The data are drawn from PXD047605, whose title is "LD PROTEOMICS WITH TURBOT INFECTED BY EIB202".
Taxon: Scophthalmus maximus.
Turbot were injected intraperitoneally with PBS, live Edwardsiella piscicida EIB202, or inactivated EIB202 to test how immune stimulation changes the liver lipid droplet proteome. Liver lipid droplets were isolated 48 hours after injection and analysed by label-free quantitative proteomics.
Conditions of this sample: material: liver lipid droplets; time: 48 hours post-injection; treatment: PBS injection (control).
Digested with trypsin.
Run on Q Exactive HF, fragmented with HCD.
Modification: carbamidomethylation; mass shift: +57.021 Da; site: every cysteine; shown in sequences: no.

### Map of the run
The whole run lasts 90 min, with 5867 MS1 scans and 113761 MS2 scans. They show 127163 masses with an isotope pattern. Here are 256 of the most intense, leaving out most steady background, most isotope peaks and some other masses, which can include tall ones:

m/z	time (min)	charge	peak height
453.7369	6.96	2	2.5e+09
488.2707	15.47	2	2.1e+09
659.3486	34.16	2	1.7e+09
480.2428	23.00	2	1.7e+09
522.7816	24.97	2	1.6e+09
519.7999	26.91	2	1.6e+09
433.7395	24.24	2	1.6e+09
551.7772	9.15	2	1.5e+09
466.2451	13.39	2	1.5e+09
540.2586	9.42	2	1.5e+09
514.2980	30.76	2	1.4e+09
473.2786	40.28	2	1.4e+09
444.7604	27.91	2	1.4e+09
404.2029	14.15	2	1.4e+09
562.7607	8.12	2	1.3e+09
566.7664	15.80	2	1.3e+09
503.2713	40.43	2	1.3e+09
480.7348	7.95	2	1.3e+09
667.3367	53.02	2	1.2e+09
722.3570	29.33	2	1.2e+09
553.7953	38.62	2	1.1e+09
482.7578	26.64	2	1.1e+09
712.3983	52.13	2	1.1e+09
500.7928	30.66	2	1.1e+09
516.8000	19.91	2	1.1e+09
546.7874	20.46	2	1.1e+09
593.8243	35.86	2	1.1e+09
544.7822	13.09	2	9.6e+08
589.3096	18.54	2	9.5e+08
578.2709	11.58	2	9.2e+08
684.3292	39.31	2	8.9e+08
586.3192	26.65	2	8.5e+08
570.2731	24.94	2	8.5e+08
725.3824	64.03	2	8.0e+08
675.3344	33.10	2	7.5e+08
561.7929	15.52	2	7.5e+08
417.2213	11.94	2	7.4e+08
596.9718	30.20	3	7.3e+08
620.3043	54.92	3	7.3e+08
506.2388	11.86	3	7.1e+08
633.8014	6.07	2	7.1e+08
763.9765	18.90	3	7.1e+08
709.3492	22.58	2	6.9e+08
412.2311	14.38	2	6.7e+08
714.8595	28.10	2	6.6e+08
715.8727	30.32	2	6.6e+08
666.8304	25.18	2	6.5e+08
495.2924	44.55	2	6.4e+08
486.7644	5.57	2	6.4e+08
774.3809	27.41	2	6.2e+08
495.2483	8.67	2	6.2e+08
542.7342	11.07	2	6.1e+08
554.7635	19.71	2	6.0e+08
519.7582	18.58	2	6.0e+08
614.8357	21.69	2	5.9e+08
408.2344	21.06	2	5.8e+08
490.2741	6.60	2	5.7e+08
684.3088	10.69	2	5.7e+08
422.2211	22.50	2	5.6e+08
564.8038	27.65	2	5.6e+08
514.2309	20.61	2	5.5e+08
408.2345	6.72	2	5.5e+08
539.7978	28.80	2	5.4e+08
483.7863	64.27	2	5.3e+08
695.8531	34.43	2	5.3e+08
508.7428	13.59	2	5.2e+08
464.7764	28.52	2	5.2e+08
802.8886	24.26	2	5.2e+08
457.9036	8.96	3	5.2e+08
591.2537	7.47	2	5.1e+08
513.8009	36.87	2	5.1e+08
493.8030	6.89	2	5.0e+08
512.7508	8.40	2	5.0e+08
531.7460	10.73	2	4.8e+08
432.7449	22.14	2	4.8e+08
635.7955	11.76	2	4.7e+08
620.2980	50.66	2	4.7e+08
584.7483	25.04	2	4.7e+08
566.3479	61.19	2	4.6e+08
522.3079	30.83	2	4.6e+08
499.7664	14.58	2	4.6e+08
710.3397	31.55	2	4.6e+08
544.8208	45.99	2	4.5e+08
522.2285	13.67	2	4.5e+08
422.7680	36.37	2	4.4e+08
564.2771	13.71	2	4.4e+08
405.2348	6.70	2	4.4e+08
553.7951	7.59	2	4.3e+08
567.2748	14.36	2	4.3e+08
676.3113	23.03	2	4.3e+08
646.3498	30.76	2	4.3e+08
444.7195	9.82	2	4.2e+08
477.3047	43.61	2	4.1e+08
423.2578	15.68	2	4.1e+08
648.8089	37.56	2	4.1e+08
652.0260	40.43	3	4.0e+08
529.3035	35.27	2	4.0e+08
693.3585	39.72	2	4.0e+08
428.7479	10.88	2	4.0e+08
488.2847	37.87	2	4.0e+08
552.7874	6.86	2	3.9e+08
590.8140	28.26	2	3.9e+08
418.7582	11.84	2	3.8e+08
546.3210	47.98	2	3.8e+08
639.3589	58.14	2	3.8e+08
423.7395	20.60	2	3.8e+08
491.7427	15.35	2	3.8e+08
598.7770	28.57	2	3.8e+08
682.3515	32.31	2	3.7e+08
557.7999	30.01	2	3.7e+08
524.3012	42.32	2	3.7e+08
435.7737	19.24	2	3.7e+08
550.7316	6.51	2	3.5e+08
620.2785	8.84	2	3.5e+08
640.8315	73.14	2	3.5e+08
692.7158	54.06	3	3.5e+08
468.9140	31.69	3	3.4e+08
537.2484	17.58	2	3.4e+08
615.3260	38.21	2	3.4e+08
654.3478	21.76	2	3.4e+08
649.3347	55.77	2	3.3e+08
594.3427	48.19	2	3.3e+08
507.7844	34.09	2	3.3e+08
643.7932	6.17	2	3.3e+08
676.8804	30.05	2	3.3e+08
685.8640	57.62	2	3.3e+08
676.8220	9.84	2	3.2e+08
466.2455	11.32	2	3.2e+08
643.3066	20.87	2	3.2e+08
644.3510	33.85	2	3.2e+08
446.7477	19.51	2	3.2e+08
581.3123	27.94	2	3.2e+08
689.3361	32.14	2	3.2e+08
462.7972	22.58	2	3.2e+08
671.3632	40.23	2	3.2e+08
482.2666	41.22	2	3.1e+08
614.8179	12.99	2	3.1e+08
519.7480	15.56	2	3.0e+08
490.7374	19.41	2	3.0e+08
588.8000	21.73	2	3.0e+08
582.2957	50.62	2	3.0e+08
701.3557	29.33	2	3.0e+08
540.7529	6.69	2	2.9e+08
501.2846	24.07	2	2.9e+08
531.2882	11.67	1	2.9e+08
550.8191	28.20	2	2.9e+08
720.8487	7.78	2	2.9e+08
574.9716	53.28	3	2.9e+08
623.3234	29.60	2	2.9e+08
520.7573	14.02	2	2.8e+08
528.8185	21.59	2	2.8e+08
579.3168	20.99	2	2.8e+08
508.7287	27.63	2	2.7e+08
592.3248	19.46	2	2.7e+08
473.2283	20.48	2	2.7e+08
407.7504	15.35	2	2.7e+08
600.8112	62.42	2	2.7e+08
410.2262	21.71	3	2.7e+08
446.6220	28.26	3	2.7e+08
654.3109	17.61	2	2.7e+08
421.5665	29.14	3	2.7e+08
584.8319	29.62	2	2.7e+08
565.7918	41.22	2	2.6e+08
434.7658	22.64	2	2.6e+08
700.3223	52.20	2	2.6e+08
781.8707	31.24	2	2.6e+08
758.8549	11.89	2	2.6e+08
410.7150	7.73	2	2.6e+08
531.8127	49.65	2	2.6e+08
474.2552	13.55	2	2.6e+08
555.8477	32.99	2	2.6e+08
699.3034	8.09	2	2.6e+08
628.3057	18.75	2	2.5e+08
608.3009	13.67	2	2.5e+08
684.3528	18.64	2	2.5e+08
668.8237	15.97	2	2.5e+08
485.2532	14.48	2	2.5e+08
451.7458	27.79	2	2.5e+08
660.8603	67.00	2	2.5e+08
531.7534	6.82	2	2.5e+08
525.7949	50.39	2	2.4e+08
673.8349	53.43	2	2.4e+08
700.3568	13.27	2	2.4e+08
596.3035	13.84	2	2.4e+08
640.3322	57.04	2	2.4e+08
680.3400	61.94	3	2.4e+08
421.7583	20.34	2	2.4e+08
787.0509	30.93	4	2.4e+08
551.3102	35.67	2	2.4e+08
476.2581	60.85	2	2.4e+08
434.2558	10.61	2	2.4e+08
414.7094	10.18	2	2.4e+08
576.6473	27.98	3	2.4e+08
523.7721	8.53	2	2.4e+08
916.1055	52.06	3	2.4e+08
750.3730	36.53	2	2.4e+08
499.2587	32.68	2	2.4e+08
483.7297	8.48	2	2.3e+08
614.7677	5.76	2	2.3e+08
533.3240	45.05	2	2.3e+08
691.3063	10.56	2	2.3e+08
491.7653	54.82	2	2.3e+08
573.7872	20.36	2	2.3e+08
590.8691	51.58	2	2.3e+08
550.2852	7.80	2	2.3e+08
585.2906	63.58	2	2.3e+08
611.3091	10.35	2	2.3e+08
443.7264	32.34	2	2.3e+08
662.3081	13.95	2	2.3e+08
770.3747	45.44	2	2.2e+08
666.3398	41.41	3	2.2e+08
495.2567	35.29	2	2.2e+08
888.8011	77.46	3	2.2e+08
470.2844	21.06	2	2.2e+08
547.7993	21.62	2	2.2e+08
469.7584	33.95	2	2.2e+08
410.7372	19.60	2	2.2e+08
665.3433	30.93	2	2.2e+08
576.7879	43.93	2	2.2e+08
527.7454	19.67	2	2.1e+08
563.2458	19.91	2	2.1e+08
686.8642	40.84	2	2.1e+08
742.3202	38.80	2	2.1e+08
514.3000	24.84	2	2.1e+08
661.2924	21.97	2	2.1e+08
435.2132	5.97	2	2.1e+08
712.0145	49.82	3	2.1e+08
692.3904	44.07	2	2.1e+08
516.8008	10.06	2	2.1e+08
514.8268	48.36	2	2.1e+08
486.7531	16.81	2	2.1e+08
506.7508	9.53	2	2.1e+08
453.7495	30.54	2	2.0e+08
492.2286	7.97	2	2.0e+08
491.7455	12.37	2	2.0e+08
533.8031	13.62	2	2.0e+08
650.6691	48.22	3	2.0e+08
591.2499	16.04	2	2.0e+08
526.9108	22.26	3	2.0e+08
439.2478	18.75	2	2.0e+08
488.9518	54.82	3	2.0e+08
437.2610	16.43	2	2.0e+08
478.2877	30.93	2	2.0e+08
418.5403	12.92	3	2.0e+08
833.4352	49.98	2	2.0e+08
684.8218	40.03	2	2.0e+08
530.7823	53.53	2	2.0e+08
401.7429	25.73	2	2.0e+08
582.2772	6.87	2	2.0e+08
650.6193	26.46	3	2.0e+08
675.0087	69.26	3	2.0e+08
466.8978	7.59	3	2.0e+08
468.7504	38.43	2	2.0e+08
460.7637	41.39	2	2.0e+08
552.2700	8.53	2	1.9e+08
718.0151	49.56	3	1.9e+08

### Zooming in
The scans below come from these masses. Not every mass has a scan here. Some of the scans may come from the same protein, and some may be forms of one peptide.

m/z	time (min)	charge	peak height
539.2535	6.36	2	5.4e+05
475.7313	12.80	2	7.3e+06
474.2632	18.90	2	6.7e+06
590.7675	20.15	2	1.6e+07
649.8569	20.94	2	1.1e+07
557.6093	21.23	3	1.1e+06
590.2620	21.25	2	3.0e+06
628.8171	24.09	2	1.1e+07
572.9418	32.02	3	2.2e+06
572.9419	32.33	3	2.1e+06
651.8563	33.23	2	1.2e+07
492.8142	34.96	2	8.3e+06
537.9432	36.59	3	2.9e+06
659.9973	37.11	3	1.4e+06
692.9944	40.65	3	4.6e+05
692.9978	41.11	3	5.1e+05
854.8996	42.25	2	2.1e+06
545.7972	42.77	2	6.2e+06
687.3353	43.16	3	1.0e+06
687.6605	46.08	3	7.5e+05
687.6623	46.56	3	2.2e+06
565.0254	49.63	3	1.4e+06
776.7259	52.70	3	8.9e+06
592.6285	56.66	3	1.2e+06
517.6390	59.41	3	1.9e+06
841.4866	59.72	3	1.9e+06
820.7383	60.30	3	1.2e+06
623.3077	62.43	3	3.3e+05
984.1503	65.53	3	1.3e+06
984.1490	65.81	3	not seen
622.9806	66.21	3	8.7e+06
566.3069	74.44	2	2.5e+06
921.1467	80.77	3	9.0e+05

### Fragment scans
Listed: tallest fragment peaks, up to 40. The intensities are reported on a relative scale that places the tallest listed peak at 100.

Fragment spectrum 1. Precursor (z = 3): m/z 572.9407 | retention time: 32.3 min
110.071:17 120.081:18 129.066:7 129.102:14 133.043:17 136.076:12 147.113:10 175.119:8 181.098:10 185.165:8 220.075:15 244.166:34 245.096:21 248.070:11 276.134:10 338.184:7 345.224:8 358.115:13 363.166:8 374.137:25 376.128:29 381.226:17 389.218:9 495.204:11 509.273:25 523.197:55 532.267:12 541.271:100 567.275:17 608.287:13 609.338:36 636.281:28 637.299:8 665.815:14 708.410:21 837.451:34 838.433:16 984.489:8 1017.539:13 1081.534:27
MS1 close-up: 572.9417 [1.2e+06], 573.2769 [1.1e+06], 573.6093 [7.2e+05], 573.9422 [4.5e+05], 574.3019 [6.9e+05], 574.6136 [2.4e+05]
Explained peaks: 110.071 immonium H; 120.081 immonium F; 129.102 y1-H2O; 133.043 a1; 147.113 y1; 220.075 a2; 244.166 y2; 245.096 PM(+15.99) internal; 248.070 b2; 276.134 QF internal; 358.115 b3-H2O; 363.166 SQF internal; 374.137 PM(+15.99)E internal; 376.128 b3; 381.226 y3; 389.218 QFI internal; 495.204 a4; 509.273 y9-CH4SO++; 523.197 b4; 532.267 y9-H2O++; 541.271 y9++; 608.287 a5; 609.338 y5; 636.281 b5; 708.410 y6; 837.451 y7; 984.489 y8; 1017.539 y9-CH4SO; 1081.534 y9
Peptide call: CSQFIPM(+15.99)EVIDHPK (98%)
Protein: 10-formyltetrahydrofolate dehydrogenase (ALDH1L1, A0A8D2ZHN6)

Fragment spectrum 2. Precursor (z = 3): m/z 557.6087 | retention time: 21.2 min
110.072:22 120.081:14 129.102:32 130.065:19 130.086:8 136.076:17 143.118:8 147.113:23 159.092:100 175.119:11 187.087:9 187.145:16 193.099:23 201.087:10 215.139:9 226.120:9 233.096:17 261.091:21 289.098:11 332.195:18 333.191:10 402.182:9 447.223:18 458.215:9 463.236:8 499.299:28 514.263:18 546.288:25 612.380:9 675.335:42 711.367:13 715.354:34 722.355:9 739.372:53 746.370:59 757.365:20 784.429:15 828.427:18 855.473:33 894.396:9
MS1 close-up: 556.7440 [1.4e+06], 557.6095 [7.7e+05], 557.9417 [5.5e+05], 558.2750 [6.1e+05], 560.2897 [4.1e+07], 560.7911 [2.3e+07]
Explained peaks: 129.102 y1-H2O; 130.086 y1-NH3; 147.113 y1; 159.092 immonium W; 201.087 AE internal; 226.120 PGA internal; 332.195 y3; 447.223 y4; 458.215 y8-NH3++; 463.236 b9++; 514.263 b5; 546.288 y5; 675.335 y6; 722.355 b8-NH3; 739.372 b8; 746.370 y7
Peptide call: GNDKVPGAWAEVDGQK (99%)
Protein: 10-formyltetrahydrofolate dehydrogenase (ALDH1L1, A0A8D2ZHN6)

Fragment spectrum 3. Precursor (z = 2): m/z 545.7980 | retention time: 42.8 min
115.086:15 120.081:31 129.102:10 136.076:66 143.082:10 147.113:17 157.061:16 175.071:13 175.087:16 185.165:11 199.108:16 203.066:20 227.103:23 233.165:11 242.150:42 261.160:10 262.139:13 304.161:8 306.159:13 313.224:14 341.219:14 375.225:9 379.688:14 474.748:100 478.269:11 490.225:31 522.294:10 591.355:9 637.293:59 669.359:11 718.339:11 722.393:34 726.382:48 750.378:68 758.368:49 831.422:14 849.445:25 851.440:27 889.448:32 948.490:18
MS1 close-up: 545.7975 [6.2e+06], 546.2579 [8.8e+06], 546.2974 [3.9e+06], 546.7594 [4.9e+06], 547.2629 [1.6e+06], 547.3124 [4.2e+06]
Explained peaks: 120.081 immonium F; 129.102 y1-H2O; 147.113 y1; 242.150 b3; 313.224 a4; 341.219 b4; 490.225 y5; 637.293 y6; 750.378 y7; 849.445 y8
Peptide call: AGLVLFGNDGK (99%)
Protein: 10-formyltetrahydrofolate dehydrogenase (ALDH1L1, A0A8D2ZHN6)
Likely also present: SDYGFFIDK [z=2] - 203.066 b2; 262.139 y2; 375.225 y3; 522.294 y4; 669.359 y5; 726.382 y6; 889.448 y7

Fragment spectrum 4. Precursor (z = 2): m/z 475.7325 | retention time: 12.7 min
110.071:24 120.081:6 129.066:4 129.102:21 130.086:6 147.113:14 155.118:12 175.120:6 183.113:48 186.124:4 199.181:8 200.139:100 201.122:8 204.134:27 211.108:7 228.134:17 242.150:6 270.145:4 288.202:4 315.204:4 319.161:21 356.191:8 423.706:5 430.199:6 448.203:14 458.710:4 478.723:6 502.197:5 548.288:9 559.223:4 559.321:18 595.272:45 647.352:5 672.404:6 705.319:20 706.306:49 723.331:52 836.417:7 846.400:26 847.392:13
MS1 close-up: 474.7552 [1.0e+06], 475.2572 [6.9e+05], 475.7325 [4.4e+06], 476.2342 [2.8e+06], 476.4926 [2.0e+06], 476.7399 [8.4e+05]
Explained peaks: 120.081 immonium F; 129.102 y1-H2O; 130.086 y1-NH3; 147.113 y1; 186.124 y2-H2O; 200.139 a2; 204.134 y2; 211.108 b2-NH3; 228.134 b2; 242.150 LQ internal; 319.161 y3; 356.191 b3; 448.203 y4; 595.272 y5; 705.319 y6-H2O; 706.306 y6-NH3; 723.331 y6; 836.417 y7
Peptide call: NLQFEDGK (99%)
Protein: 10-formyltetrahydrofolate dehydrogenase (ALDH1L1, A0A8D2ZHN6)

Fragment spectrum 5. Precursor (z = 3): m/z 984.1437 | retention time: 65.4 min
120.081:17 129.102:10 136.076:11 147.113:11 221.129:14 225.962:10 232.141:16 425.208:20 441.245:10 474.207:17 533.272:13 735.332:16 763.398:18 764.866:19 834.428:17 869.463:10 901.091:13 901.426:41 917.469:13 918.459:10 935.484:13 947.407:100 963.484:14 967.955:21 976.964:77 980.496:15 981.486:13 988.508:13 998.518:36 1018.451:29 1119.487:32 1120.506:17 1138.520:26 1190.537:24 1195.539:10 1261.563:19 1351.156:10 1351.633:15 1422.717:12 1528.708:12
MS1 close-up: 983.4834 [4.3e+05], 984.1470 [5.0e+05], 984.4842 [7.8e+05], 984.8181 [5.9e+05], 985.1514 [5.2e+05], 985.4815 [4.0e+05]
Explained peaks: 232.141 y2; 441.245 b4; 474.207 y9++; 533.272 y5; 735.332 y7; 764.866 y16++; 869.463 b8; 947.407 y9; 967.955 y20-H2O++; 976.964 y20++; 980.496 b9-H2O; 981.486 b9-NH3; 998.518 b9; 1018.451 y10; 1119.487 y11; 1190.537 y12; 1261.563 y13; 1422.717 b13; 1528.708 y16
Peptide call: VNNLLDSLEPPTEPGLAATAPDSDSVDGR (90%)
Protein: PB1 domain-containing protein (F2P81_021379, A0A6A4S5P1)

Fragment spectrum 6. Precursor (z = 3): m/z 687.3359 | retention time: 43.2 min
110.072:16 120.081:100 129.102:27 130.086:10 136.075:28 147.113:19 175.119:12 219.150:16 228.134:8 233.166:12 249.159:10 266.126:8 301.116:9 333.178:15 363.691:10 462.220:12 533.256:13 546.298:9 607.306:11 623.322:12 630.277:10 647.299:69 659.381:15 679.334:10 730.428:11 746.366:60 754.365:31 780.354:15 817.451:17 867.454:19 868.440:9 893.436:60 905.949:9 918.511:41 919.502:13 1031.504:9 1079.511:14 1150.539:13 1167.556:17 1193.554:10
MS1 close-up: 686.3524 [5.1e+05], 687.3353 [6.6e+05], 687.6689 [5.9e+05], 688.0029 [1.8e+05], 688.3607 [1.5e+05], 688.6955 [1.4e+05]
Explained peaks: 110.072 immonium H; 120.081 immonium F; 129.102 y1-H2O; 130.086 y1-NH3; 147.113 y1; 228.134 IN internal; 266.126 HQ internal; 301.116 NGE internal; 333.178 y3; 462.220 y4; 533.256 y5; 607.306 b5; 630.277 y6-NH3; 647.299 y6; 746.366 y7; 754.365 b6; 867.454 b7; 893.436 y8; 1079.511 y10; 1150.539 b10-NH3; 1167.556 b10; 1193.554 y11
Peptide call: MPHQLFINGEFVNAEGEK (99%)
Protein: 10-formyltetrahydrofolate dehydrogenase (ALDH1L1, A0A8D2ZHN6)

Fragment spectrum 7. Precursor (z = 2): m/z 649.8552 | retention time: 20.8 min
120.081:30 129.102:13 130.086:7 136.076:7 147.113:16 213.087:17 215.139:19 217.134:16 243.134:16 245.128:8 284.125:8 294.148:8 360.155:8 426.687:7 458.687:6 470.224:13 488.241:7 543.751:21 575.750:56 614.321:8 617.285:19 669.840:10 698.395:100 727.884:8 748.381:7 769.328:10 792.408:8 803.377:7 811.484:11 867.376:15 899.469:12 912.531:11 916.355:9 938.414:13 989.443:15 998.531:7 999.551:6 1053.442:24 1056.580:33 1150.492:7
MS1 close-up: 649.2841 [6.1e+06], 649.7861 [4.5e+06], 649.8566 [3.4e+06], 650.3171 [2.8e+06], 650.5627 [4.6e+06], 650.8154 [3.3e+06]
Explained peaks: 215.139 a2; 243.134 b2; 470.224 b5-H2O; 488.241 b5; 698.395 y6; 811.484 y7; 912.531 y8; 999.551 y9; 1056.580 y10
Peptide call: IEGSTIPINQAR (90%)
Protein: 10-formyltetrahydrofolate dehydrogenase (ALDH1L1, A0A8D2ZHN6)

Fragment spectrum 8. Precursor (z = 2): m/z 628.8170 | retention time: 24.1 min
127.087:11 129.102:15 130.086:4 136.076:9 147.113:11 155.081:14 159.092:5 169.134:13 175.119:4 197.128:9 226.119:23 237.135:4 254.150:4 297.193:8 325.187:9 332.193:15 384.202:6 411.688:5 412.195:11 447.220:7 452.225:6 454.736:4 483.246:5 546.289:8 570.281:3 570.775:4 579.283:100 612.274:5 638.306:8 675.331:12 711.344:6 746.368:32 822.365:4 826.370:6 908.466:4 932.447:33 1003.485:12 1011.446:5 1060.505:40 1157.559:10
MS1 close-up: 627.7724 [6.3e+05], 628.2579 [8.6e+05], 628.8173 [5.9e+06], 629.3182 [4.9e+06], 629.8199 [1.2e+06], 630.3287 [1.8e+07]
Against scan 2, the neutral mass is about 414.18 Da lighter. Shared peaks include that scan's y1, y3, y4, y5, y6 and y7. Shifted by that mass: scan 2's b8 to 325.187 (b4 here).
Explained peaks: 127.087 PG-CO internal; 129.102 y1-H2O; 130.086 y1-NH3; 147.113 y1; 155.081 PG internal; 159.092 immonium W; 169.134 a2; 197.128 b2; 226.119 PGA internal; 254.150 b3; 297.193 a4; 325.187 b4; 332.193 y3; 412.195 PGAW internal; 447.220 y4; 546.289 y5; 570.281 y11-H2O++; 570.775 y11-NH3++; 579.283 y11++; 612.274 PGAWAE internal; 675.331 y6; 711.344 b7; 746.368 y7; 932.447 y8; 1003.485 y9; 1060.505 y10; 1157.559 y11
Peptide call: VPGAWAEVDGQK (99%)
Protein: 10-formyltetrahydrofolate dehydrogenase (ALDH1L1, A0A8D2ZHN6)

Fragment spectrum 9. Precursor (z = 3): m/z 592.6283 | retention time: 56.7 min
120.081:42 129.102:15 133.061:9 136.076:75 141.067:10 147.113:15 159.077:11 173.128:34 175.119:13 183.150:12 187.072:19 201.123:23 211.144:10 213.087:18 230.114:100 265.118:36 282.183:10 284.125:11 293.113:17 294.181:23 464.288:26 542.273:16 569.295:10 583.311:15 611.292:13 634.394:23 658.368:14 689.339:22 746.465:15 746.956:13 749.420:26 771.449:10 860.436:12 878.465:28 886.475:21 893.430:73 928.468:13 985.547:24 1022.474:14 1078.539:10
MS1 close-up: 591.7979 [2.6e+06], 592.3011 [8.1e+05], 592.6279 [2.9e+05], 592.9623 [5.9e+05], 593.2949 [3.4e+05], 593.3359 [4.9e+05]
Explained peaks: 120.081 immonium F; 129.102 y1-H2O; 147.113 y1; 159.077 a2; 187.072 b2; 282.183 PLA internal; 284.125 b3; 294.181 y2; 464.288 y4; 569.295 b6; 583.311 PLATEA internal; 634.394 y6; 749.420 y7; 878.465 y8; 1078.539 y10
Peptide call: ADPLATEAEEDGIAVFK (99%)
Protein: 10-formyltetrahydrofolate dehydrogenase (ALDH1L1, A0A8D2ZHN6)
Likely also present: YEGFFGFYR [z=2] - 175.119 y1; 293.113 b2; 542.273 y4; 689.339 y5; 893.430 y7; 1022.474 y8

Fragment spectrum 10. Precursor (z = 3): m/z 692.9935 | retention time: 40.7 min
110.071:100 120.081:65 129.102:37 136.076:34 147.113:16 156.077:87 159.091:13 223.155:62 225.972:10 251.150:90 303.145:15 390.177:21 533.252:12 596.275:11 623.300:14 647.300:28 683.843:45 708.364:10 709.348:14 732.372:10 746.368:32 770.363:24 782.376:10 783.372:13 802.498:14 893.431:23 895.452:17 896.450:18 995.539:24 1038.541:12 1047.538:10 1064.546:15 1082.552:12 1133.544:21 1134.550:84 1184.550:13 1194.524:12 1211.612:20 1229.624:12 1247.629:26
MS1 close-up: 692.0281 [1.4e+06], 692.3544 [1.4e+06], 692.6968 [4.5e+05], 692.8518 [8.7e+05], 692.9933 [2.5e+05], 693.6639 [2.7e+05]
Relative to scan 6, this peptide measures about 16.97 Da heavier. Recurring here: that scan's y1, y5, y6, y7 and y8. Moved by the same mass: that scan's b10 to 1184.550.
Explained peaks: 110.071 immonium H; 120.081 immonium F; 129.102 y1-H2O; 147.113 y1; 303.145 b5-H2O++; 533.252 y5; 623.300 b5; 647.300 y6; 746.368 y7; 770.363 b6; 893.431 y8; 1184.550 b10; 1194.524 y11
Peptide call: M(+15.99)PHQLFIN(+0.98)GEFVNAEGEK (80%) / MP(+15.99)HQLFIN(+0.98)GEFVNAEGEK (5%)
The site of the modification is ambiguous.
Protein: 10-formyltetrahydrofolate dehydrogenase (ALDH1L1, A0A8D2ZHN6)

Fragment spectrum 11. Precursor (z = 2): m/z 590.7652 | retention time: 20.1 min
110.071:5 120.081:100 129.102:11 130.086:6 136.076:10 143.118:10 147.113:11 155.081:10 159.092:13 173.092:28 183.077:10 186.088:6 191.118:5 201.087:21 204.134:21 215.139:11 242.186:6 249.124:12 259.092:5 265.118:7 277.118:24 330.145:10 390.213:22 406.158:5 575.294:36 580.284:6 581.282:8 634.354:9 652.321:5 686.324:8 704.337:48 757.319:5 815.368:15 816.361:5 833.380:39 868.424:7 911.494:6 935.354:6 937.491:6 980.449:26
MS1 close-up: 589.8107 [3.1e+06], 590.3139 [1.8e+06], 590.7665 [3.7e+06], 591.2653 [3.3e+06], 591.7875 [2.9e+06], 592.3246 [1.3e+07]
Explained peaks: 120.081 immonium F; 129.102 y1-H2O; 130.086 y1-NH3; 147.113 y1; 159.092 immonium W; 173.092 a2; 183.077 b2-H2O; 186.088 GQ internal; 201.087 b2; 204.134 y2; 249.124 FE-CO internal; 259.092 EE internal; 277.118 FE internal; 330.145 b3-H2O; 390.213 y3; 406.158 FEE internal; 575.294 y5; 686.324 y6-H2O; 704.337 y6; 815.368 y7-H2O; 833.380 y7; 980.449 y8
Peptide call: EAFEEGQWGK (99%)
Protein: 10-formyltetrahydrofolate dehydrogenase (ALDH1L1, A0A8D2ZHN6)

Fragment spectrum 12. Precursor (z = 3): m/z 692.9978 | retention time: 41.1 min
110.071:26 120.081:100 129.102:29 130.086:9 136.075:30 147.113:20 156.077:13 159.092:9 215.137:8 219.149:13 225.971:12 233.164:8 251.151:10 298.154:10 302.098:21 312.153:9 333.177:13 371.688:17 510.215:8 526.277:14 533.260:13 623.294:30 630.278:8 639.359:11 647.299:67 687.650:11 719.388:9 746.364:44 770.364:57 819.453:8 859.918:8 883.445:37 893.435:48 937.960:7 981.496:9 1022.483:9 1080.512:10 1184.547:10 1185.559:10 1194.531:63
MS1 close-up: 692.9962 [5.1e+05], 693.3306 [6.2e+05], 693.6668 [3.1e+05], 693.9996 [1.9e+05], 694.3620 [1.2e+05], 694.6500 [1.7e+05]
Compared with scan 6, this peptide measures about 16.99 Da heavier. Shared peaks include scan 6's y1, y3, y5, y6, y7 and y8. Shifted by that mass: that scan's b10 to 1184.547.
Explained peaks: 110.071 immonium H; 120.081 immonium F; 129.102 y1-H2O; 130.086 y1-NH3; 147.113 y1; 302.098 N(+0.98)GE internal; 312.153 b5++; 333.177 y3; 510.215 b4; 526.277 HQLF internal; 533.260 y5; 623.294 b5; 630.278 y6-NH3; 647.299 y6; 746.364 y7; 770.364 b6; 819.453 b7-CH4SO; 883.445 b7; 893.435 y8; 1022.483 y9; 1184.547 b10; 1185.559 b10 M+1; 1194.531 y11
Peptide call: M(+15.99)PHQLFIN(+0.98)GEFVNAEGEK (90%)
Protein: 10-formyltetrahydrofolate dehydrogenase (ALDH1L1, A0A8D2ZHN6)

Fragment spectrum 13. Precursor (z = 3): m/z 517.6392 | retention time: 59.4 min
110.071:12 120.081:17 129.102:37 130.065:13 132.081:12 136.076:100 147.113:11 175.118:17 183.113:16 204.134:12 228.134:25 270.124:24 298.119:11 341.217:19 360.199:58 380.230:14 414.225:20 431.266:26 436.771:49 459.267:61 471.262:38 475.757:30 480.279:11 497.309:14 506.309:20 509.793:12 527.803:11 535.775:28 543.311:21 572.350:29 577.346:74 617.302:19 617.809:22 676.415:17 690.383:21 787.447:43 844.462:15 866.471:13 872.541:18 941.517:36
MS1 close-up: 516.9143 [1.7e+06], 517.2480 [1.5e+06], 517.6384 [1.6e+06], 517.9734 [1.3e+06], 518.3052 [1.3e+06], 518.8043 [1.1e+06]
Explained peaks: 129.102 a2; 175.118 y1; 341.217 INI internal; 360.199 y3; 414.225 y9-NH3++; 459.267 y4; 471.262 y10++; 480.279 b5-NH3; 497.309 b5; 527.803 y11++; 572.350 y5; 787.447 y8; 844.462 y9; 941.517 y10
Peptide call: GVINILPGSGALVGQR (99%)
Protein: 10-formyltetrahydrofolate dehydrogenase (ALDH1L1, A0A8D2ZHN6)

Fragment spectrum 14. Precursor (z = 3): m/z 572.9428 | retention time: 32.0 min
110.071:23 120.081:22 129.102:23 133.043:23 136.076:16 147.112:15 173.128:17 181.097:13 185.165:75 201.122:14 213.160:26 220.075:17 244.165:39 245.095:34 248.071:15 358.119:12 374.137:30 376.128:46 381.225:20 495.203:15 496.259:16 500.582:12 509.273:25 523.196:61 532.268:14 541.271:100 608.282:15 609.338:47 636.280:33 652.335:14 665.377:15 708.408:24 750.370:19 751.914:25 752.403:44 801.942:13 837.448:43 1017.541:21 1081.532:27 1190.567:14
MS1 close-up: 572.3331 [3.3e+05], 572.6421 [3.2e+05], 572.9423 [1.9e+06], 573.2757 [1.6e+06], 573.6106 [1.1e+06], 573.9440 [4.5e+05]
Same precursor as scan 1 and at about the same time. The peaks in common include that scan's y1, y2, y3, y5, y6, y7, y9 and y9++.
Explained peaks: 110.071 immonium H; 120.081 immonium F; 129.102 y1-H2O; 133.043 a1; 147.112 y1; 185.165 VI-CO internal; 213.160 VI internal; 220.075 a2; 244.165 y2; 245.095 PM(+15.99) internal; 248.071 b2; 358.119 b3-H2O; 374.137 PM(+15.99)E internal; 376.128 b3; 381.225 y3; 495.203 a4; 496.259 y4; 509.273 y9-CH4SO++; 523.196 b4; 532.268 y9-H2O++; 541.271 y9++; 608.282 a5; 609.338 y5; 636.280 b5; 708.408 y6; 837.448 y7; 1017.541 y9-CH4SO; 1081.532 y9
Peptide call: CSQFIPM(+15.99)EVIDHPK (95%)
Protein: 10-formyltetrahydrofolate dehydrogenase (ALDH1L1, A0A8D2ZHN6)

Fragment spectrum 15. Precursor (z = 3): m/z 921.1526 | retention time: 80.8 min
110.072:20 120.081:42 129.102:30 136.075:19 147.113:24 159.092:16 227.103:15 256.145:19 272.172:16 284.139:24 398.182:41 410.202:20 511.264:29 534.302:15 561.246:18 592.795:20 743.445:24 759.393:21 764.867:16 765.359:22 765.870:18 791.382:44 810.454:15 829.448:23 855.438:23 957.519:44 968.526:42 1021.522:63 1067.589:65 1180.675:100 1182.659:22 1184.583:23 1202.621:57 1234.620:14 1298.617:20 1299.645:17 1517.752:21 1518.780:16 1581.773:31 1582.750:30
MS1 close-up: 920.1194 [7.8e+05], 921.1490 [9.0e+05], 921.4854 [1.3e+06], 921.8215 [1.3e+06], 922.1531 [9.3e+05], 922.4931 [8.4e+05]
Explained peaks: 129.102 y1-H2O; 136.075 immonium Y; 147.113 y1; 159.092 immonium W; 227.103 EP internal; 256.145 PW-CO internal; 284.139 PW internal; 398.182 PWN internal; 511.264 y8++; 534.302 b10++; 561.246 PWNY internal; 592.795 y9++; 791.382 y12++; 855.438 b8; 957.519 y8-CH4SO; 968.526 b9; 1021.522 y8; 1067.589 b10; 1180.675 b11; 1184.583 y9; 1234.620 y10-CH4SO; 1298.617 y10; 1299.645 b22-NH3++; 1517.752 y12-CH4SO
Peptide call: KEPIGVCAIVIPWNYPLM(+15.99)M(+15.99)LAWK (45%) / KEPLGVCAIVIPWNYPLM(+15.99)M(+15.99)LAWK (45%)
The I/L forms fit the peaks equally well.
Protein: 10-formyltetrahydrofolate dehydrogenase (ALDH1L1, A0A8D2ZHN6)

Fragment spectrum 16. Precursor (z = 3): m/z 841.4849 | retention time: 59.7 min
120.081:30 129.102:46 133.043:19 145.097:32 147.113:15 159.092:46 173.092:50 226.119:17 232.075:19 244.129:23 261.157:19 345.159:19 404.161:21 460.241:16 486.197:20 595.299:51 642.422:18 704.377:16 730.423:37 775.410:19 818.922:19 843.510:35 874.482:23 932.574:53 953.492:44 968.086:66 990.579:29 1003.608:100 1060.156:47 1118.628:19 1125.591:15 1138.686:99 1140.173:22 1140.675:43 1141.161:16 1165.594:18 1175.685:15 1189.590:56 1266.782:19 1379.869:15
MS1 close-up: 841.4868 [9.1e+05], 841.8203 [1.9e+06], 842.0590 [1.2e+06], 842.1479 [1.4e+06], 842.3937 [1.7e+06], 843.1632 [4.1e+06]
Explained peaks: 129.102 y1-H2O; 133.043 immonium C(cam); 145.097 a2; 147.113 y1; 173.092 b2; 226.119 b3-H2O; 232.075 AC internal; 244.129 b3; 345.159 ACL internal; 404.161 b4; 642.422 y6; 932.574 y18++; 968.086 y19++; 1003.608 y20++; 1060.156 y21++; 1125.591 b12-H2O; 1138.686 y11; 1140.173 y22++; 1140.675 y22++ M+1; 1175.685 y23++; 1266.782 y12; 1379.869 y13
Peptide call: TAACLAAGNTIVLKPAQVTPLTALK (90%)
Protein: 10-formyltetrahydrofolate dehydrogenase (ALDH1L1, A0A8D2ZHN6)

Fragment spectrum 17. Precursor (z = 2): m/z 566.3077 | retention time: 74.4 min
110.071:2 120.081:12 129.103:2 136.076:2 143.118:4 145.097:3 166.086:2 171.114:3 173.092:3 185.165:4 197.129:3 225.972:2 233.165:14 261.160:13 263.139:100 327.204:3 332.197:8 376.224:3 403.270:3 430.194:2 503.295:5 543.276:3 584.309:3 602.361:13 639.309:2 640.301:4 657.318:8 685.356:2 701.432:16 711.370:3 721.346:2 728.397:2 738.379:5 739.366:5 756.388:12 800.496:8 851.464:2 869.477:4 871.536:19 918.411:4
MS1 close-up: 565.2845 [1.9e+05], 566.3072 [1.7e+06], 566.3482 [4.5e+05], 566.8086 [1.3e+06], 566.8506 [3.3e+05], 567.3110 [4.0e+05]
Explained peaks: 120.081 immonium F; 145.097 a2; 166.086 y1; 173.092 b2; 263.139 y2; 327.204 LNV internal; 376.224 y3; 430.194 b5; 543.276 b6; 639.309 b7-H2O; 657.318 b7; 728.397 a8; 738.379 b8-H2O; 739.366 b8-NH3; 756.388 b8; 851.464 b9-H2O; 869.477 b9
Peptide call: ATGAELNVLPF (99%)
Protein: 10-formyltetrahydrofolate dehydrogenase (ALDH1L1, A0A8D2ZHN6)

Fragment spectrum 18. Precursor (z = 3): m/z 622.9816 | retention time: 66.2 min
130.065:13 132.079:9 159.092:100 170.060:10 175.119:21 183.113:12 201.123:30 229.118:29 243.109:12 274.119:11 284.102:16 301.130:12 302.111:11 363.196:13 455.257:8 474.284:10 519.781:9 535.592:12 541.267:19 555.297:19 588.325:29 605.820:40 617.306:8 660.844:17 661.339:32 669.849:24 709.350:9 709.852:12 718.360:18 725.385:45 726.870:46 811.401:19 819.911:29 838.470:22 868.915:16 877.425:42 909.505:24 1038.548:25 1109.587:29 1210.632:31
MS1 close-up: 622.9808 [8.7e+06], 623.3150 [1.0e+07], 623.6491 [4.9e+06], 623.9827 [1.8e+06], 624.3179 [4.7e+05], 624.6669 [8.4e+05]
Explained peaks: 159.092 immonium W; 175.119 y1; 201.123 a2; 229.118 b2; 243.109 NQ internal; 301.130 WN internal; 363.196 y5++; 455.257 y7++; 474.284 y3; 519.781 y8++; 555.297 y9++; 588.325 y4; 605.820 y10++; 617.306 parent-NH3+++; 660.844 y11-H2O++; 661.339 y11-NH3++; 669.849 y11++; 718.360 y12-NH3++; 725.385 y5; 726.870 y12++; 811.401 y13-NH3++; 819.911 y13++; 838.470 y6; 868.915 y14-NH3++; 877.425 y14++; 909.505 y7; 1038.548 y8; 1109.587 y9; 1210.632 y10
Peptide call: IDWNQTAEALHNWIR (99%)
Protein: 10-formyltetrahydrofolate dehydrogenase (ALDH1L1, A0A8D2ZHN6)

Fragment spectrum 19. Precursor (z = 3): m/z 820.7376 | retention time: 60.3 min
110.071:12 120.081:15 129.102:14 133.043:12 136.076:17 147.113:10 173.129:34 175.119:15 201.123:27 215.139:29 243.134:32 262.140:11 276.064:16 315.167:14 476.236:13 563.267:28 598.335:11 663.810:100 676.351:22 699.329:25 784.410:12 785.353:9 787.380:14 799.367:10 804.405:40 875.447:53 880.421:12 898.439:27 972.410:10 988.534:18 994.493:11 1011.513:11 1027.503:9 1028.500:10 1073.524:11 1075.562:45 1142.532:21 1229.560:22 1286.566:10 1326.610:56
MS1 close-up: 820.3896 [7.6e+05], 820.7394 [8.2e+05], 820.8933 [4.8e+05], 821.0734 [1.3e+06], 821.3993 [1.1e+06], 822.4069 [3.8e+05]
Explained peaks: 129.102 y1-H2O; 133.043 immonium C(cam); 147.113 y1; 173.129 a2; 201.123 b2; 262.140 y2; 276.064 CD internal; 315.167 b3; 476.236 y4; 563.267 y5; 676.351 y6; 787.380 y7-NH3; 799.367 b8; 804.405 y7; 875.447 y8; 880.421 b9-H2O; 988.534 y9; 994.493 b10-NH3; 1011.513 b10; 1073.524 y20++; 1075.562 y10; 1286.566 b12
Peptide call: SINPNDGTVICDVSLAQISDVDK (99%)
Protein: 10-formyltetrahydrofolate dehydrogenase (ALDH1L1, A0A8D2ZHN6)
Likely also present: ELAPSDENWFYIR [z=2] - 175.119 y1; 243.134 b2; 598.335 y4; 784.410 y5; 1027.503 y7; 1142.532 y8; 1229.560 y9; 1326.610 y10

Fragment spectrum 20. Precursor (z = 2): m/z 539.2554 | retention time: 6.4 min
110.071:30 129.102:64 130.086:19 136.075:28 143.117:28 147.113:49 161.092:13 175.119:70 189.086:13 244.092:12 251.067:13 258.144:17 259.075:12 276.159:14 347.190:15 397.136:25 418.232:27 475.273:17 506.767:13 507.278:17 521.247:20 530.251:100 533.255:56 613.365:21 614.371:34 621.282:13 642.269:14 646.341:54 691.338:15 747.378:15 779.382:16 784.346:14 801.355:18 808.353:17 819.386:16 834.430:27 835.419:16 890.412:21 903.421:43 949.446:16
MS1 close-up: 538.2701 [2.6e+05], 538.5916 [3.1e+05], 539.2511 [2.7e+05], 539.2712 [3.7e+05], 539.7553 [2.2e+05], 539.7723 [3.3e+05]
Explained peaks: 129.102 y1-H2O; 130.086 y1-NH3; 147.113 y1; 161.092 ST-CO internal; 189.086 ST internal; 244.092 b2; 258.144 y2-H2O; 276.159 y2; 347.190 y3; 418.232 y4; 530.251 parent-H2O++; 533.255 y5; 642.269 b6-H2O; 646.341 y6; 747.378 y7; 784.346 b8-H2O; 834.430 y8; 949.446 y9
Peptide call: QDSTLDAAEK (99%)
Protein: Kynurenine--oxoglutarate transaminase 3 (SMAX5B_007851, A0A2U9C787)

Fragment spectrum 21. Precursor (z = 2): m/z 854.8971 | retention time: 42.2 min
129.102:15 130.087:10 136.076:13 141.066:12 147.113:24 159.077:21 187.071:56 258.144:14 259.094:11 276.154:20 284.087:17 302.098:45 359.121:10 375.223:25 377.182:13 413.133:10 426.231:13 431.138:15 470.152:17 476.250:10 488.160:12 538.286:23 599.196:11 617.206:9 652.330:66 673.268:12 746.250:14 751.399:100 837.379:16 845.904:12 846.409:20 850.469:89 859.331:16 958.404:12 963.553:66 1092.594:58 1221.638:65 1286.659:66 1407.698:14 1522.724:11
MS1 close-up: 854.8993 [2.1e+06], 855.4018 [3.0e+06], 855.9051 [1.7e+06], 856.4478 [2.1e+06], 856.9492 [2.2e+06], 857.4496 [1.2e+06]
Explained peaks: 129.102 y1-H2O; 130.087 y1-NH3; 136.076 immonium Y; 147.113 y1; 159.077 a2; 187.071 b2; 258.144 y2-H2O; 259.094 EE internal; 276.154 y2; 284.087 b3-H2O; 302.098 b3; 359.121 b4; 375.223 y3; 377.182 VNY internal; 431.138 EDGE internal; 470.152 b5-H2O; 476.250 VVNY internal; 488.160 b5; 538.286 y4; 599.196 b6-H2O; 617.206 b6; 652.330 y5; 746.250 b7; 751.399 y6; 845.904 parent-H2O++; 846.409 parent-H2O++ M+1; 850.469 y7; 859.331 b8; 958.404 b9; 963.553 y8; 1092.594 y9; 1221.638 y10; 1407.698 y12; 1522.724 y13
Peptide call: GEDGEEELVVNYVEK (99%)
Protein: 10-formyltetrahydrofolate dehydrogenase (ALDH1L1, A0A8D2ZHN6)

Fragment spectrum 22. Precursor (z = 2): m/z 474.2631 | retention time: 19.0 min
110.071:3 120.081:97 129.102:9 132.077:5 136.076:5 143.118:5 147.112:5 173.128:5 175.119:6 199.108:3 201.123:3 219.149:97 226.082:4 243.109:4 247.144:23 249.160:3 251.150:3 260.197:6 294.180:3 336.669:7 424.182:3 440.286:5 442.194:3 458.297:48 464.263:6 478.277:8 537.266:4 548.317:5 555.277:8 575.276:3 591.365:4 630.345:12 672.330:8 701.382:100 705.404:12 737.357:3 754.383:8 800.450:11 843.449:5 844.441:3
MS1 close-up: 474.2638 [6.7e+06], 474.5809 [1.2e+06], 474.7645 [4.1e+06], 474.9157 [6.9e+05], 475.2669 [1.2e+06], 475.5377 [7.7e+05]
Explained peaks: 120.081 immonium F; 129.102 y1-H2O; 147.112 y1; 199.108 PT internal; 219.149 a2; 247.144 b2; 260.197 y2; 440.286 y4-H2O; 458.297 y4; 630.345 y6; 701.382 y7; 800.450 y8
Peptide call: FVAGDPTLK (99%)
Protein: PB1 domain-containing protein (F2P81_021379, A0A6A4S5P1)

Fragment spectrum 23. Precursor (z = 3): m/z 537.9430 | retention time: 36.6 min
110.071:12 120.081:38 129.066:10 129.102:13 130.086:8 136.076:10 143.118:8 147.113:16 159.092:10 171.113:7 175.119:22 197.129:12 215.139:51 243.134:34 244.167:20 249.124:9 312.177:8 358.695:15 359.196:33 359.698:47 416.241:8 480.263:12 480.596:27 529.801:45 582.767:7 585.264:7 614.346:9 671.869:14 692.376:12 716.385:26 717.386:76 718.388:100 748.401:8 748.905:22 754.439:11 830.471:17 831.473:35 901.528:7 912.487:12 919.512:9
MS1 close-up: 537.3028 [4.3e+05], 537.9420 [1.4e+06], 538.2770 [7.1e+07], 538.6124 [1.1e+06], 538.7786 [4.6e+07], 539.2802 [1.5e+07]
Explained peaks: 110.071 immonium H; 129.066 b2; 129.102 y1-H2O; 130.086 y1-NH3; 147.113 y1; 159.092 immonium W; 585.264 y5; 912.487 y8
Peptide call: GASAINWTLIHGDEK (90%)
Protein: 10-formyltetrahydrofolate dehydrogenase (ALDH1L1, A0A8D2ZHN6)

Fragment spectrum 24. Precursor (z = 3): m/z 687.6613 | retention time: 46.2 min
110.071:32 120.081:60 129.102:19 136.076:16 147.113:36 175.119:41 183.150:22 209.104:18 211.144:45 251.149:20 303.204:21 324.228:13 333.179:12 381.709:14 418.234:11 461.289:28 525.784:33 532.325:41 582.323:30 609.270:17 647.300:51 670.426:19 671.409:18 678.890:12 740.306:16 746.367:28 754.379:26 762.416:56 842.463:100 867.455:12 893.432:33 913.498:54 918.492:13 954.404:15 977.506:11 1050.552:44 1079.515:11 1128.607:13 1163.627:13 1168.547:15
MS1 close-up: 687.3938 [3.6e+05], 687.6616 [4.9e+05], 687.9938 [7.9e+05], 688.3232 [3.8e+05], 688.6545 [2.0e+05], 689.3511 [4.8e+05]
Against scan 6, this peptide measures about 0.98 Da heavier. Shared peaks include scan 6's b6, b7, y1, y3, y6, y7 and y8. Moved by the same mass: that scan's b10 to 1168.547.
Explained peaks: 110.071 immonium H; 120.081 immonium F; 129.102 y1-H2O; 147.113 y1; 333.179 y3; 647.300 y6; 746.367 y7; 754.379 b6; 867.455 b7; 893.432 y8; 1168.547 b10
Peptide call: MPHQLFIN(+0.98)GEFVNAEGEK (90%)
Protein: 10-formyltetrahydrofolate dehydrogenase (ALDH1L1, A0A8D2ZHN6)

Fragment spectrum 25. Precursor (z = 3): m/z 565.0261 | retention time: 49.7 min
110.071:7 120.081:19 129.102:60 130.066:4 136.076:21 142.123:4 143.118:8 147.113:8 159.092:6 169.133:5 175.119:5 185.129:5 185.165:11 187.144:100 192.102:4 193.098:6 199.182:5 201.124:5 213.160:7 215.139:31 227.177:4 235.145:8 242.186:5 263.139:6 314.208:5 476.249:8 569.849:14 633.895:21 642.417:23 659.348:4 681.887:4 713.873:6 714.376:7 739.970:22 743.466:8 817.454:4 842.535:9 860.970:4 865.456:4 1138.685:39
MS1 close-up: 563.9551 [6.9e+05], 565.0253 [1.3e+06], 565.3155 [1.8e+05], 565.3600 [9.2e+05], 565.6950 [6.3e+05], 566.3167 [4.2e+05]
Against scan 16, the neutral mass is about 829.38 Da lighter. Recurring here: that scan's y1, y6 and y11.
Explained peaks: 129.102 y1-H2O; 147.113 y1; 185.129 AL internal; 185.165 IV-CO internal; 187.144 a2; 201.124 VT internal; 213.160 IV internal; 215.139 b2; 242.186 y2-H2O; 314.208 b3; 569.849 y11++; 633.895 y12++; 642.417 y6; 739.970 y14++; 743.466 y7; 842.535 y8; 1138.685 y11
Peptide call: TIVLKPAQVTPLTALK (85%) / TLVLKPAQVTPLTALK (15%)
The I/L forms fit the peaks equally well.
Protein: 10-formyltetrahydrofolate dehydrogenase (ALDH1L1, A0A8D2ZHN6)

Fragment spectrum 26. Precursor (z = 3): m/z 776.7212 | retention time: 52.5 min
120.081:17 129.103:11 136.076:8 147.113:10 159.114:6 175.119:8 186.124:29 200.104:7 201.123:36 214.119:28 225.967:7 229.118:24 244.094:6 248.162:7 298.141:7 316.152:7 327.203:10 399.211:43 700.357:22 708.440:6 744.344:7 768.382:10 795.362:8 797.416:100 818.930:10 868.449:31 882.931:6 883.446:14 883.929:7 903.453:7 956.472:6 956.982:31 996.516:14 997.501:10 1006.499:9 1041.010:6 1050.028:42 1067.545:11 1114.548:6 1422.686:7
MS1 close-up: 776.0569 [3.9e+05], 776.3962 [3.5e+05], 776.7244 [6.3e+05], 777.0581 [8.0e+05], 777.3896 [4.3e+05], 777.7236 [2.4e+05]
Explained peaks: 120.081 immonium F; 175.119 y1; 186.124 a2; 200.104 QA internal; 201.123 IS internal; 214.119 b2; 229.118 VE internal; 244.094 DQ internal; 327.203 b3; 399.211 y7++; 700.357 y6; 797.416 y7; 868.449 y8; 996.516 y9; 1067.545 y10
Peptide call: NVISAFGLSEDQAQAPPAVEER (90%)
Protein: PB1 domain-containing protein (F2P81_021379, A0A6A4S5P1)

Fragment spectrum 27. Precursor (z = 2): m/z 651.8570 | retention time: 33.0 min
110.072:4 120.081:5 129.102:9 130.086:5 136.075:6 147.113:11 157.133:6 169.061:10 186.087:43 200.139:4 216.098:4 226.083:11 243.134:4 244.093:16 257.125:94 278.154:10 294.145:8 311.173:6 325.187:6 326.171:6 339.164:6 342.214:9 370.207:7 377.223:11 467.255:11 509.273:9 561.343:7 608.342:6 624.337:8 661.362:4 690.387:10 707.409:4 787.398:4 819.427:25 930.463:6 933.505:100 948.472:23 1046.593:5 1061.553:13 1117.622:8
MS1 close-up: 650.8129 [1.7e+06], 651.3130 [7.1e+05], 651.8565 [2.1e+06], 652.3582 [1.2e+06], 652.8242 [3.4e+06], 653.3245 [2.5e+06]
Explained peaks: 129.102 y1-H2O; 130.086 y1-NH3; 136.075 immonium Y; 147.113 y1; 169.061 b2-NH3; 186.087 b2; 257.125 b3; 326.171 PEV internal; 342.214 a4; 370.207 b4; 467.255 b5; 509.273 y4; 608.342 y5; 624.337 PEVVAQ internal; 690.387 y6-NH3; 707.409 y6; 819.427 y7-NH3; 933.505 y8; 1046.593 y9; 1117.622 y10
Peptide call: GQAIPEVVAQYK (99%)
Protein: 10-formyltetrahydrofolate dehydrogenase (ALDH1L1, A0A8D2ZHN6)
Likely also present: ENLEEEAIVMK [z=2] - 244.093 b2; 278.154 y2; 377.223 y3; 561.343 y5; 948.472 y8; 1061.553 y9

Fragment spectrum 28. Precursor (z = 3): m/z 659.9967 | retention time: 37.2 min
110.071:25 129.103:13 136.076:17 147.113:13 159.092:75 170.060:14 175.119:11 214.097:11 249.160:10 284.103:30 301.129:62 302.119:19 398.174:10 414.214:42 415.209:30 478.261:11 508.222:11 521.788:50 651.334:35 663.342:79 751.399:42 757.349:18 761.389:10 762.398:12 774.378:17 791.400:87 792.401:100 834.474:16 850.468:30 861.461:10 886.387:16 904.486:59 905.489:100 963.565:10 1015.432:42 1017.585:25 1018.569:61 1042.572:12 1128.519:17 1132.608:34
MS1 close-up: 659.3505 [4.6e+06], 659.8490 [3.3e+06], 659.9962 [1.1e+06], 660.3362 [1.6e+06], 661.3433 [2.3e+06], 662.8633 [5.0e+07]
Relative to scan 21, the neutral mass is about 269.19 Da heavier. Shared peaks include scan 21's y1, y6 and y7. Shifted by that mass: scan 21's b5 to 757.349 (b7 here), b6 to 886.387 (b8 here), b7 to 1015.432 (b9 here), b8 to 1128.519 (b10 here).
Explained peaks: 129.103 y1-H2O; 136.076 immonium Y; 147.113 y1; 508.222 b9++; 751.399 y6; 757.349 b7; 850.468 y7; 886.387 b8; 1015.432 b9; 1128.519 b10
Peptide call: LRGEDGEEELVVNYVEK (90%)
Protein: 10-formyltetrahydrofolate dehydrogenase (ALDH1L1, A0A8D2ZHN6)
Likely also present: WNLLQGQTTTR [z=2] - 175.119 y1; 301.129 b2; 414.214 b3; 478.261 y4; 663.342 y6; 791.400 y7; 904.486 y8

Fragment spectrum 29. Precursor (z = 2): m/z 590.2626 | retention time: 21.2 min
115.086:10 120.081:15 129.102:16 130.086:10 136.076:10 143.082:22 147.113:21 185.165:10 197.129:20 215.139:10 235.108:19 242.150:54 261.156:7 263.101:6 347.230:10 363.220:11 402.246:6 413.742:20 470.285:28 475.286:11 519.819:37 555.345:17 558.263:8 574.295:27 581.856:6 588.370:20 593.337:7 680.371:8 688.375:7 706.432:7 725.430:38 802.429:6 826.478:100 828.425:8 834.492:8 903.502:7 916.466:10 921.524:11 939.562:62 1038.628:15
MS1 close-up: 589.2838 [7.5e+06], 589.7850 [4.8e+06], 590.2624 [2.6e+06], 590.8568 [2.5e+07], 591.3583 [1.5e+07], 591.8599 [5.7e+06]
Explained peaks: 120.081 immonium F; 129.102 y1-H2O; 130.086 y1-NH3; 147.113 y1; 261.156 y2; 558.263 parent-CH4SO++; 828.425 y7
Peptide call: M(+15.99)GM(+15.99)SSVFFNK (85%)
Protein: 10-formyltetrahydrofolate dehydrogenase (ALDH1L1, A0A8D2ZHN6)
Likely also present: AAVITHLQSLK [z=2] - 143.082 b2; 242.150 b3; 347.230 y3; 475.286 y4; 588.370 y5; 593.337 b6; 725.430 y6; 826.478 y7; 939.562 y8; 1038.628 y9

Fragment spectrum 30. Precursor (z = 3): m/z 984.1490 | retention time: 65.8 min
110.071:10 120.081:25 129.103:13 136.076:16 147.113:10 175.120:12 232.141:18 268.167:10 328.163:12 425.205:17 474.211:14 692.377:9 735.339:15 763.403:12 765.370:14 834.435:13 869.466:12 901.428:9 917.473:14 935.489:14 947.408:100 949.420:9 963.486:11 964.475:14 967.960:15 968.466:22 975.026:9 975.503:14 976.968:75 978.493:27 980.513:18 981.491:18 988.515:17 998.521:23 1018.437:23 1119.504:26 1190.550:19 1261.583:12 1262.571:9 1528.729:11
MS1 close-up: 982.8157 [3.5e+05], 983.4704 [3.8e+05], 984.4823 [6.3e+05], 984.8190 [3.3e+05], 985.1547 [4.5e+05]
The same precursor as scan 5 and at about the same time. Recurring here: that scan's y9, y9++, y10, y11, y12, y13, y16 and y20++.
Explained peaks: 175.120 y1; 232.141 y2; 268.167 PGL internal; 328.163 b3; 425.205 EPPT internal; 474.211 y9++; 735.339 y7; 869.466 b8; 947.408 y9; 967.960 y20-H2O++; 968.466 y20-NH3++; 976.968 y20++; 978.493 parent-NH3+++; 980.513 b9-H2O; 981.491 b9-NH3; 998.521 b9; 1018.437 y10; 1119.504 y11; 1190.550 y12; 1261.583 y13; 1528.729 y16
Peptide call: VNNLLDSLEPPTEPGLAATAPDSDSVDGR (90%)
Protein: PB1 domain-containing protein (F2P81_021379, A0A6A4S5P1)

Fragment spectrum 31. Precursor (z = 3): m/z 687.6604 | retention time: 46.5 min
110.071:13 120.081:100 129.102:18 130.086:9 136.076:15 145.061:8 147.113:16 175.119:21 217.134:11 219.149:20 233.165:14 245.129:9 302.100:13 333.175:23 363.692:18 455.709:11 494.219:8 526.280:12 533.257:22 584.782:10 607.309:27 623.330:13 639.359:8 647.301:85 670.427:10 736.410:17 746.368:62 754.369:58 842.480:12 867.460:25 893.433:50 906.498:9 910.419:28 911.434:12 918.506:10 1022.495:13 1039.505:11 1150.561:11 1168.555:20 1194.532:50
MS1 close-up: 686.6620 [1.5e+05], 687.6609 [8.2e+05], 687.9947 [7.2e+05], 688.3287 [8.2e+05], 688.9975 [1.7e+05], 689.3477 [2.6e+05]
The same precursor as scan 24 and at about the same time. Shared peaks include scan 24's b6, b7, b10, y1, y3, y6, y7 and y8.
Explained peaks: 110.071 immonium H; 120.081 immonium F; 129.102 y1-H2O; 130.086 y1-NH3; 147.113 y1; 302.100 N(+0.98)GE internal; 333.175 y3; 494.219 b4; 526.280 HQLF internal; 533.257 y5; 584.782 b10++; 607.309 b5; 623.330 PHQLF internal; 647.301 y6; 746.368 y7; 754.369 b6; 867.460 b7; 893.433 y8; 1022.495 y9; 1039.505 b9; 1168.555 b10; 1194.532 y11
Peptide call: MPHQLFIN(+0.98)GEFVNAEGEK (95%)
Protein: 10-formyltetrahydrofolate dehydrogenase (ALDH1L1, A0A8D2ZHN6)

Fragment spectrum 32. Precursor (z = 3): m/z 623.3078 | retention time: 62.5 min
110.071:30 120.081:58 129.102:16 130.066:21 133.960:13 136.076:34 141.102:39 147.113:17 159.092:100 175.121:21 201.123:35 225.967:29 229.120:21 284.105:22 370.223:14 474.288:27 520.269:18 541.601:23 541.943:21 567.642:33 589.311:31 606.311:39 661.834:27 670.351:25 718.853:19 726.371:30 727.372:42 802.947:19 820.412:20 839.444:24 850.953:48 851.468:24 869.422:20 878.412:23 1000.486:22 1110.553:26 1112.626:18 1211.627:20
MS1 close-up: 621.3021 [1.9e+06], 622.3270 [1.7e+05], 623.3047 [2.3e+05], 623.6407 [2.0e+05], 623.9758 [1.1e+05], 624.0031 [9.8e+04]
Against scan 18, this peptide measures about 0.98 Da heavier. The peaks in common include that scan's b2, y1 and y3. Moved by the same mass, divided by the ion's charge: that scan's y4 to 589.311, y5 to 726.371, y6 to 839.444, y8++ to 520.269, y9 to 1110.553.
Explained peaks: 110.071 immonium H; 159.092 immonium W; 175.121 y1; 201.123 a2; 229.120 b2; 474.288 y3; 520.269 y8++; 589.311 y4; 606.311 y10++; 661.834 y11-NH3++; 670.351 y11++; 718.853 y12-NH3++; 726.371 y5; 727.372 y12++; 820.412 y13++; 839.444 y6; 869.422 y14-NH3++; 1110.553 y9; 1211.627 y10
Peptide call: IDWNQTAEALHN(+0.98)WIR (99%)
Protein: 10-formyltetrahydrofolate dehydrogenase (ALDH1L1, A0A8D2ZHN6)

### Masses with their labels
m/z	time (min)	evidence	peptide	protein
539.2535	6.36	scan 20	QDSTLDAAEK	Kynurenine--oxoglutarate transaminase 3 (A0A2U9C787)
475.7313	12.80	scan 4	NLQFEDGK	ALDH1L1
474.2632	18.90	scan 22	FVAGDPTLK	PB1 domain-containing protein (A0A6A4S5P1)
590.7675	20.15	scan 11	EAFEEGQWGK	ALDH1L1
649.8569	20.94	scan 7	IEGSTIPINQAR	ALDH1L1
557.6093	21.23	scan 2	GNDKVPGAWAEVDGQK	ALDH1L1
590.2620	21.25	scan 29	M(+15.99)GM(+15.99)SSVFFNK	ALDH1L1
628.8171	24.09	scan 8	VPGAWAEVDGQK	ALDH1L1
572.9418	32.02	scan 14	CSQFIPM(+15.99)EVIDHPK	ALDH1L1
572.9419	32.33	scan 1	CSQFIPM(+15.99)EVIDHPK	ALDH1L1
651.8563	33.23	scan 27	GQAIPEVVAQYK	ALDH1L1
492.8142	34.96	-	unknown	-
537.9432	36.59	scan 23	GASAINWTLIHGDEK	ALDH1L1
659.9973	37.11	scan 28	LRGEDGEEELVVNYVEK	ALDH1L1
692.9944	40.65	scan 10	M(+15.99)PHQLFIN(+0.98)GEFVNAEGEK (site uncertain)	ALDH1L1
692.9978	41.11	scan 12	M(+15.99)PHQLFIN(+0.98)GEFVNAEGEK	ALDH1L1
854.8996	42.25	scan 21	GEDGEEELVVNYVEK	ALDH1L1
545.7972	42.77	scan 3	AGLVLFGNDGK	ALDH1L1
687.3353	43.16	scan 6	MPHQLFINGEFVNAEGEK	ALDH1L1
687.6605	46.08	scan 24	MPHQLFIN(+0.98)GEFVNAEGEK	ALDH1L1
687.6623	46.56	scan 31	MPHQLFIN(+0.98)GEFVNAEGEK	ALDH1L1
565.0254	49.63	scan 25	TIVLKPAQVTPLTALK	ALDH1L1
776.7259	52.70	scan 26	NVISAFGLSEDQAQAPPAVEER	PB1 domain-containing protein (A0A6A4S5P1)
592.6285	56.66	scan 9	ADPLATEAEEDGIAVFK	ALDH1L1
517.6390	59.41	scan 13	GVINILPGSGALVGQR	ALDH1L1
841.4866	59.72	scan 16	TAACLAAGNTIVLKPAQVTPLTALK	ALDH1L1
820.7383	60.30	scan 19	SINPNDGTVICDVSLAQISDVDK	ALDH1L1
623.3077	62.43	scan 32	IDWNQTAEALHN(+0.98)WIR	ALDH1L1
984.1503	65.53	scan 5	VNNLLDSLEPPTEPGLAATAPDSDSVDGR	PB1 domain-containing protein (A0A6A4S5P1)
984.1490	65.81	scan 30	VNNLLDSLEPPTEPGLAATAPDSDSVDGR	PB1 domain-containing protein (A0A6A4S5P1)
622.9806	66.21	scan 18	IDWNQTAEALHNWIR	ALDH1L1
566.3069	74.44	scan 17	ATGAELNVLPF	ALDH1L1
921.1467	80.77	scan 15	KEPIGVCAIVIPWNYPLM(+15.99)M(+15.99)LAWK (I or L uncertain)	ALDH1L1

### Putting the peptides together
- Scans 1, 2, 3, 4, 6, 7, 8, 9, 10, 11, 12, 13, 14, 15, 16, 17, 18, 19, 21, 23, 24, 25, 27, 28, 29, 31 and 32: 21 peptides of 10-formyltetrahydrofolate dehydrogenase (ALDH1L1, A0A8D2ZHN6). These scans cover residues 54-70, 78-114, 130-144, 226-256, 290-300, 306-313, 410-426, 435-452, 456-478, 485-494, 555-566, 576-623, 636-651 and 709-718 of its 917 residues.
- Scans 5, 22, 26 and 30: 3 peptides of PB1 domain-containing protein (F2P81_021379, A0A6A4S5P1). These scans cover residues 116-144, 148-156 and 181-202 of its 413 residues.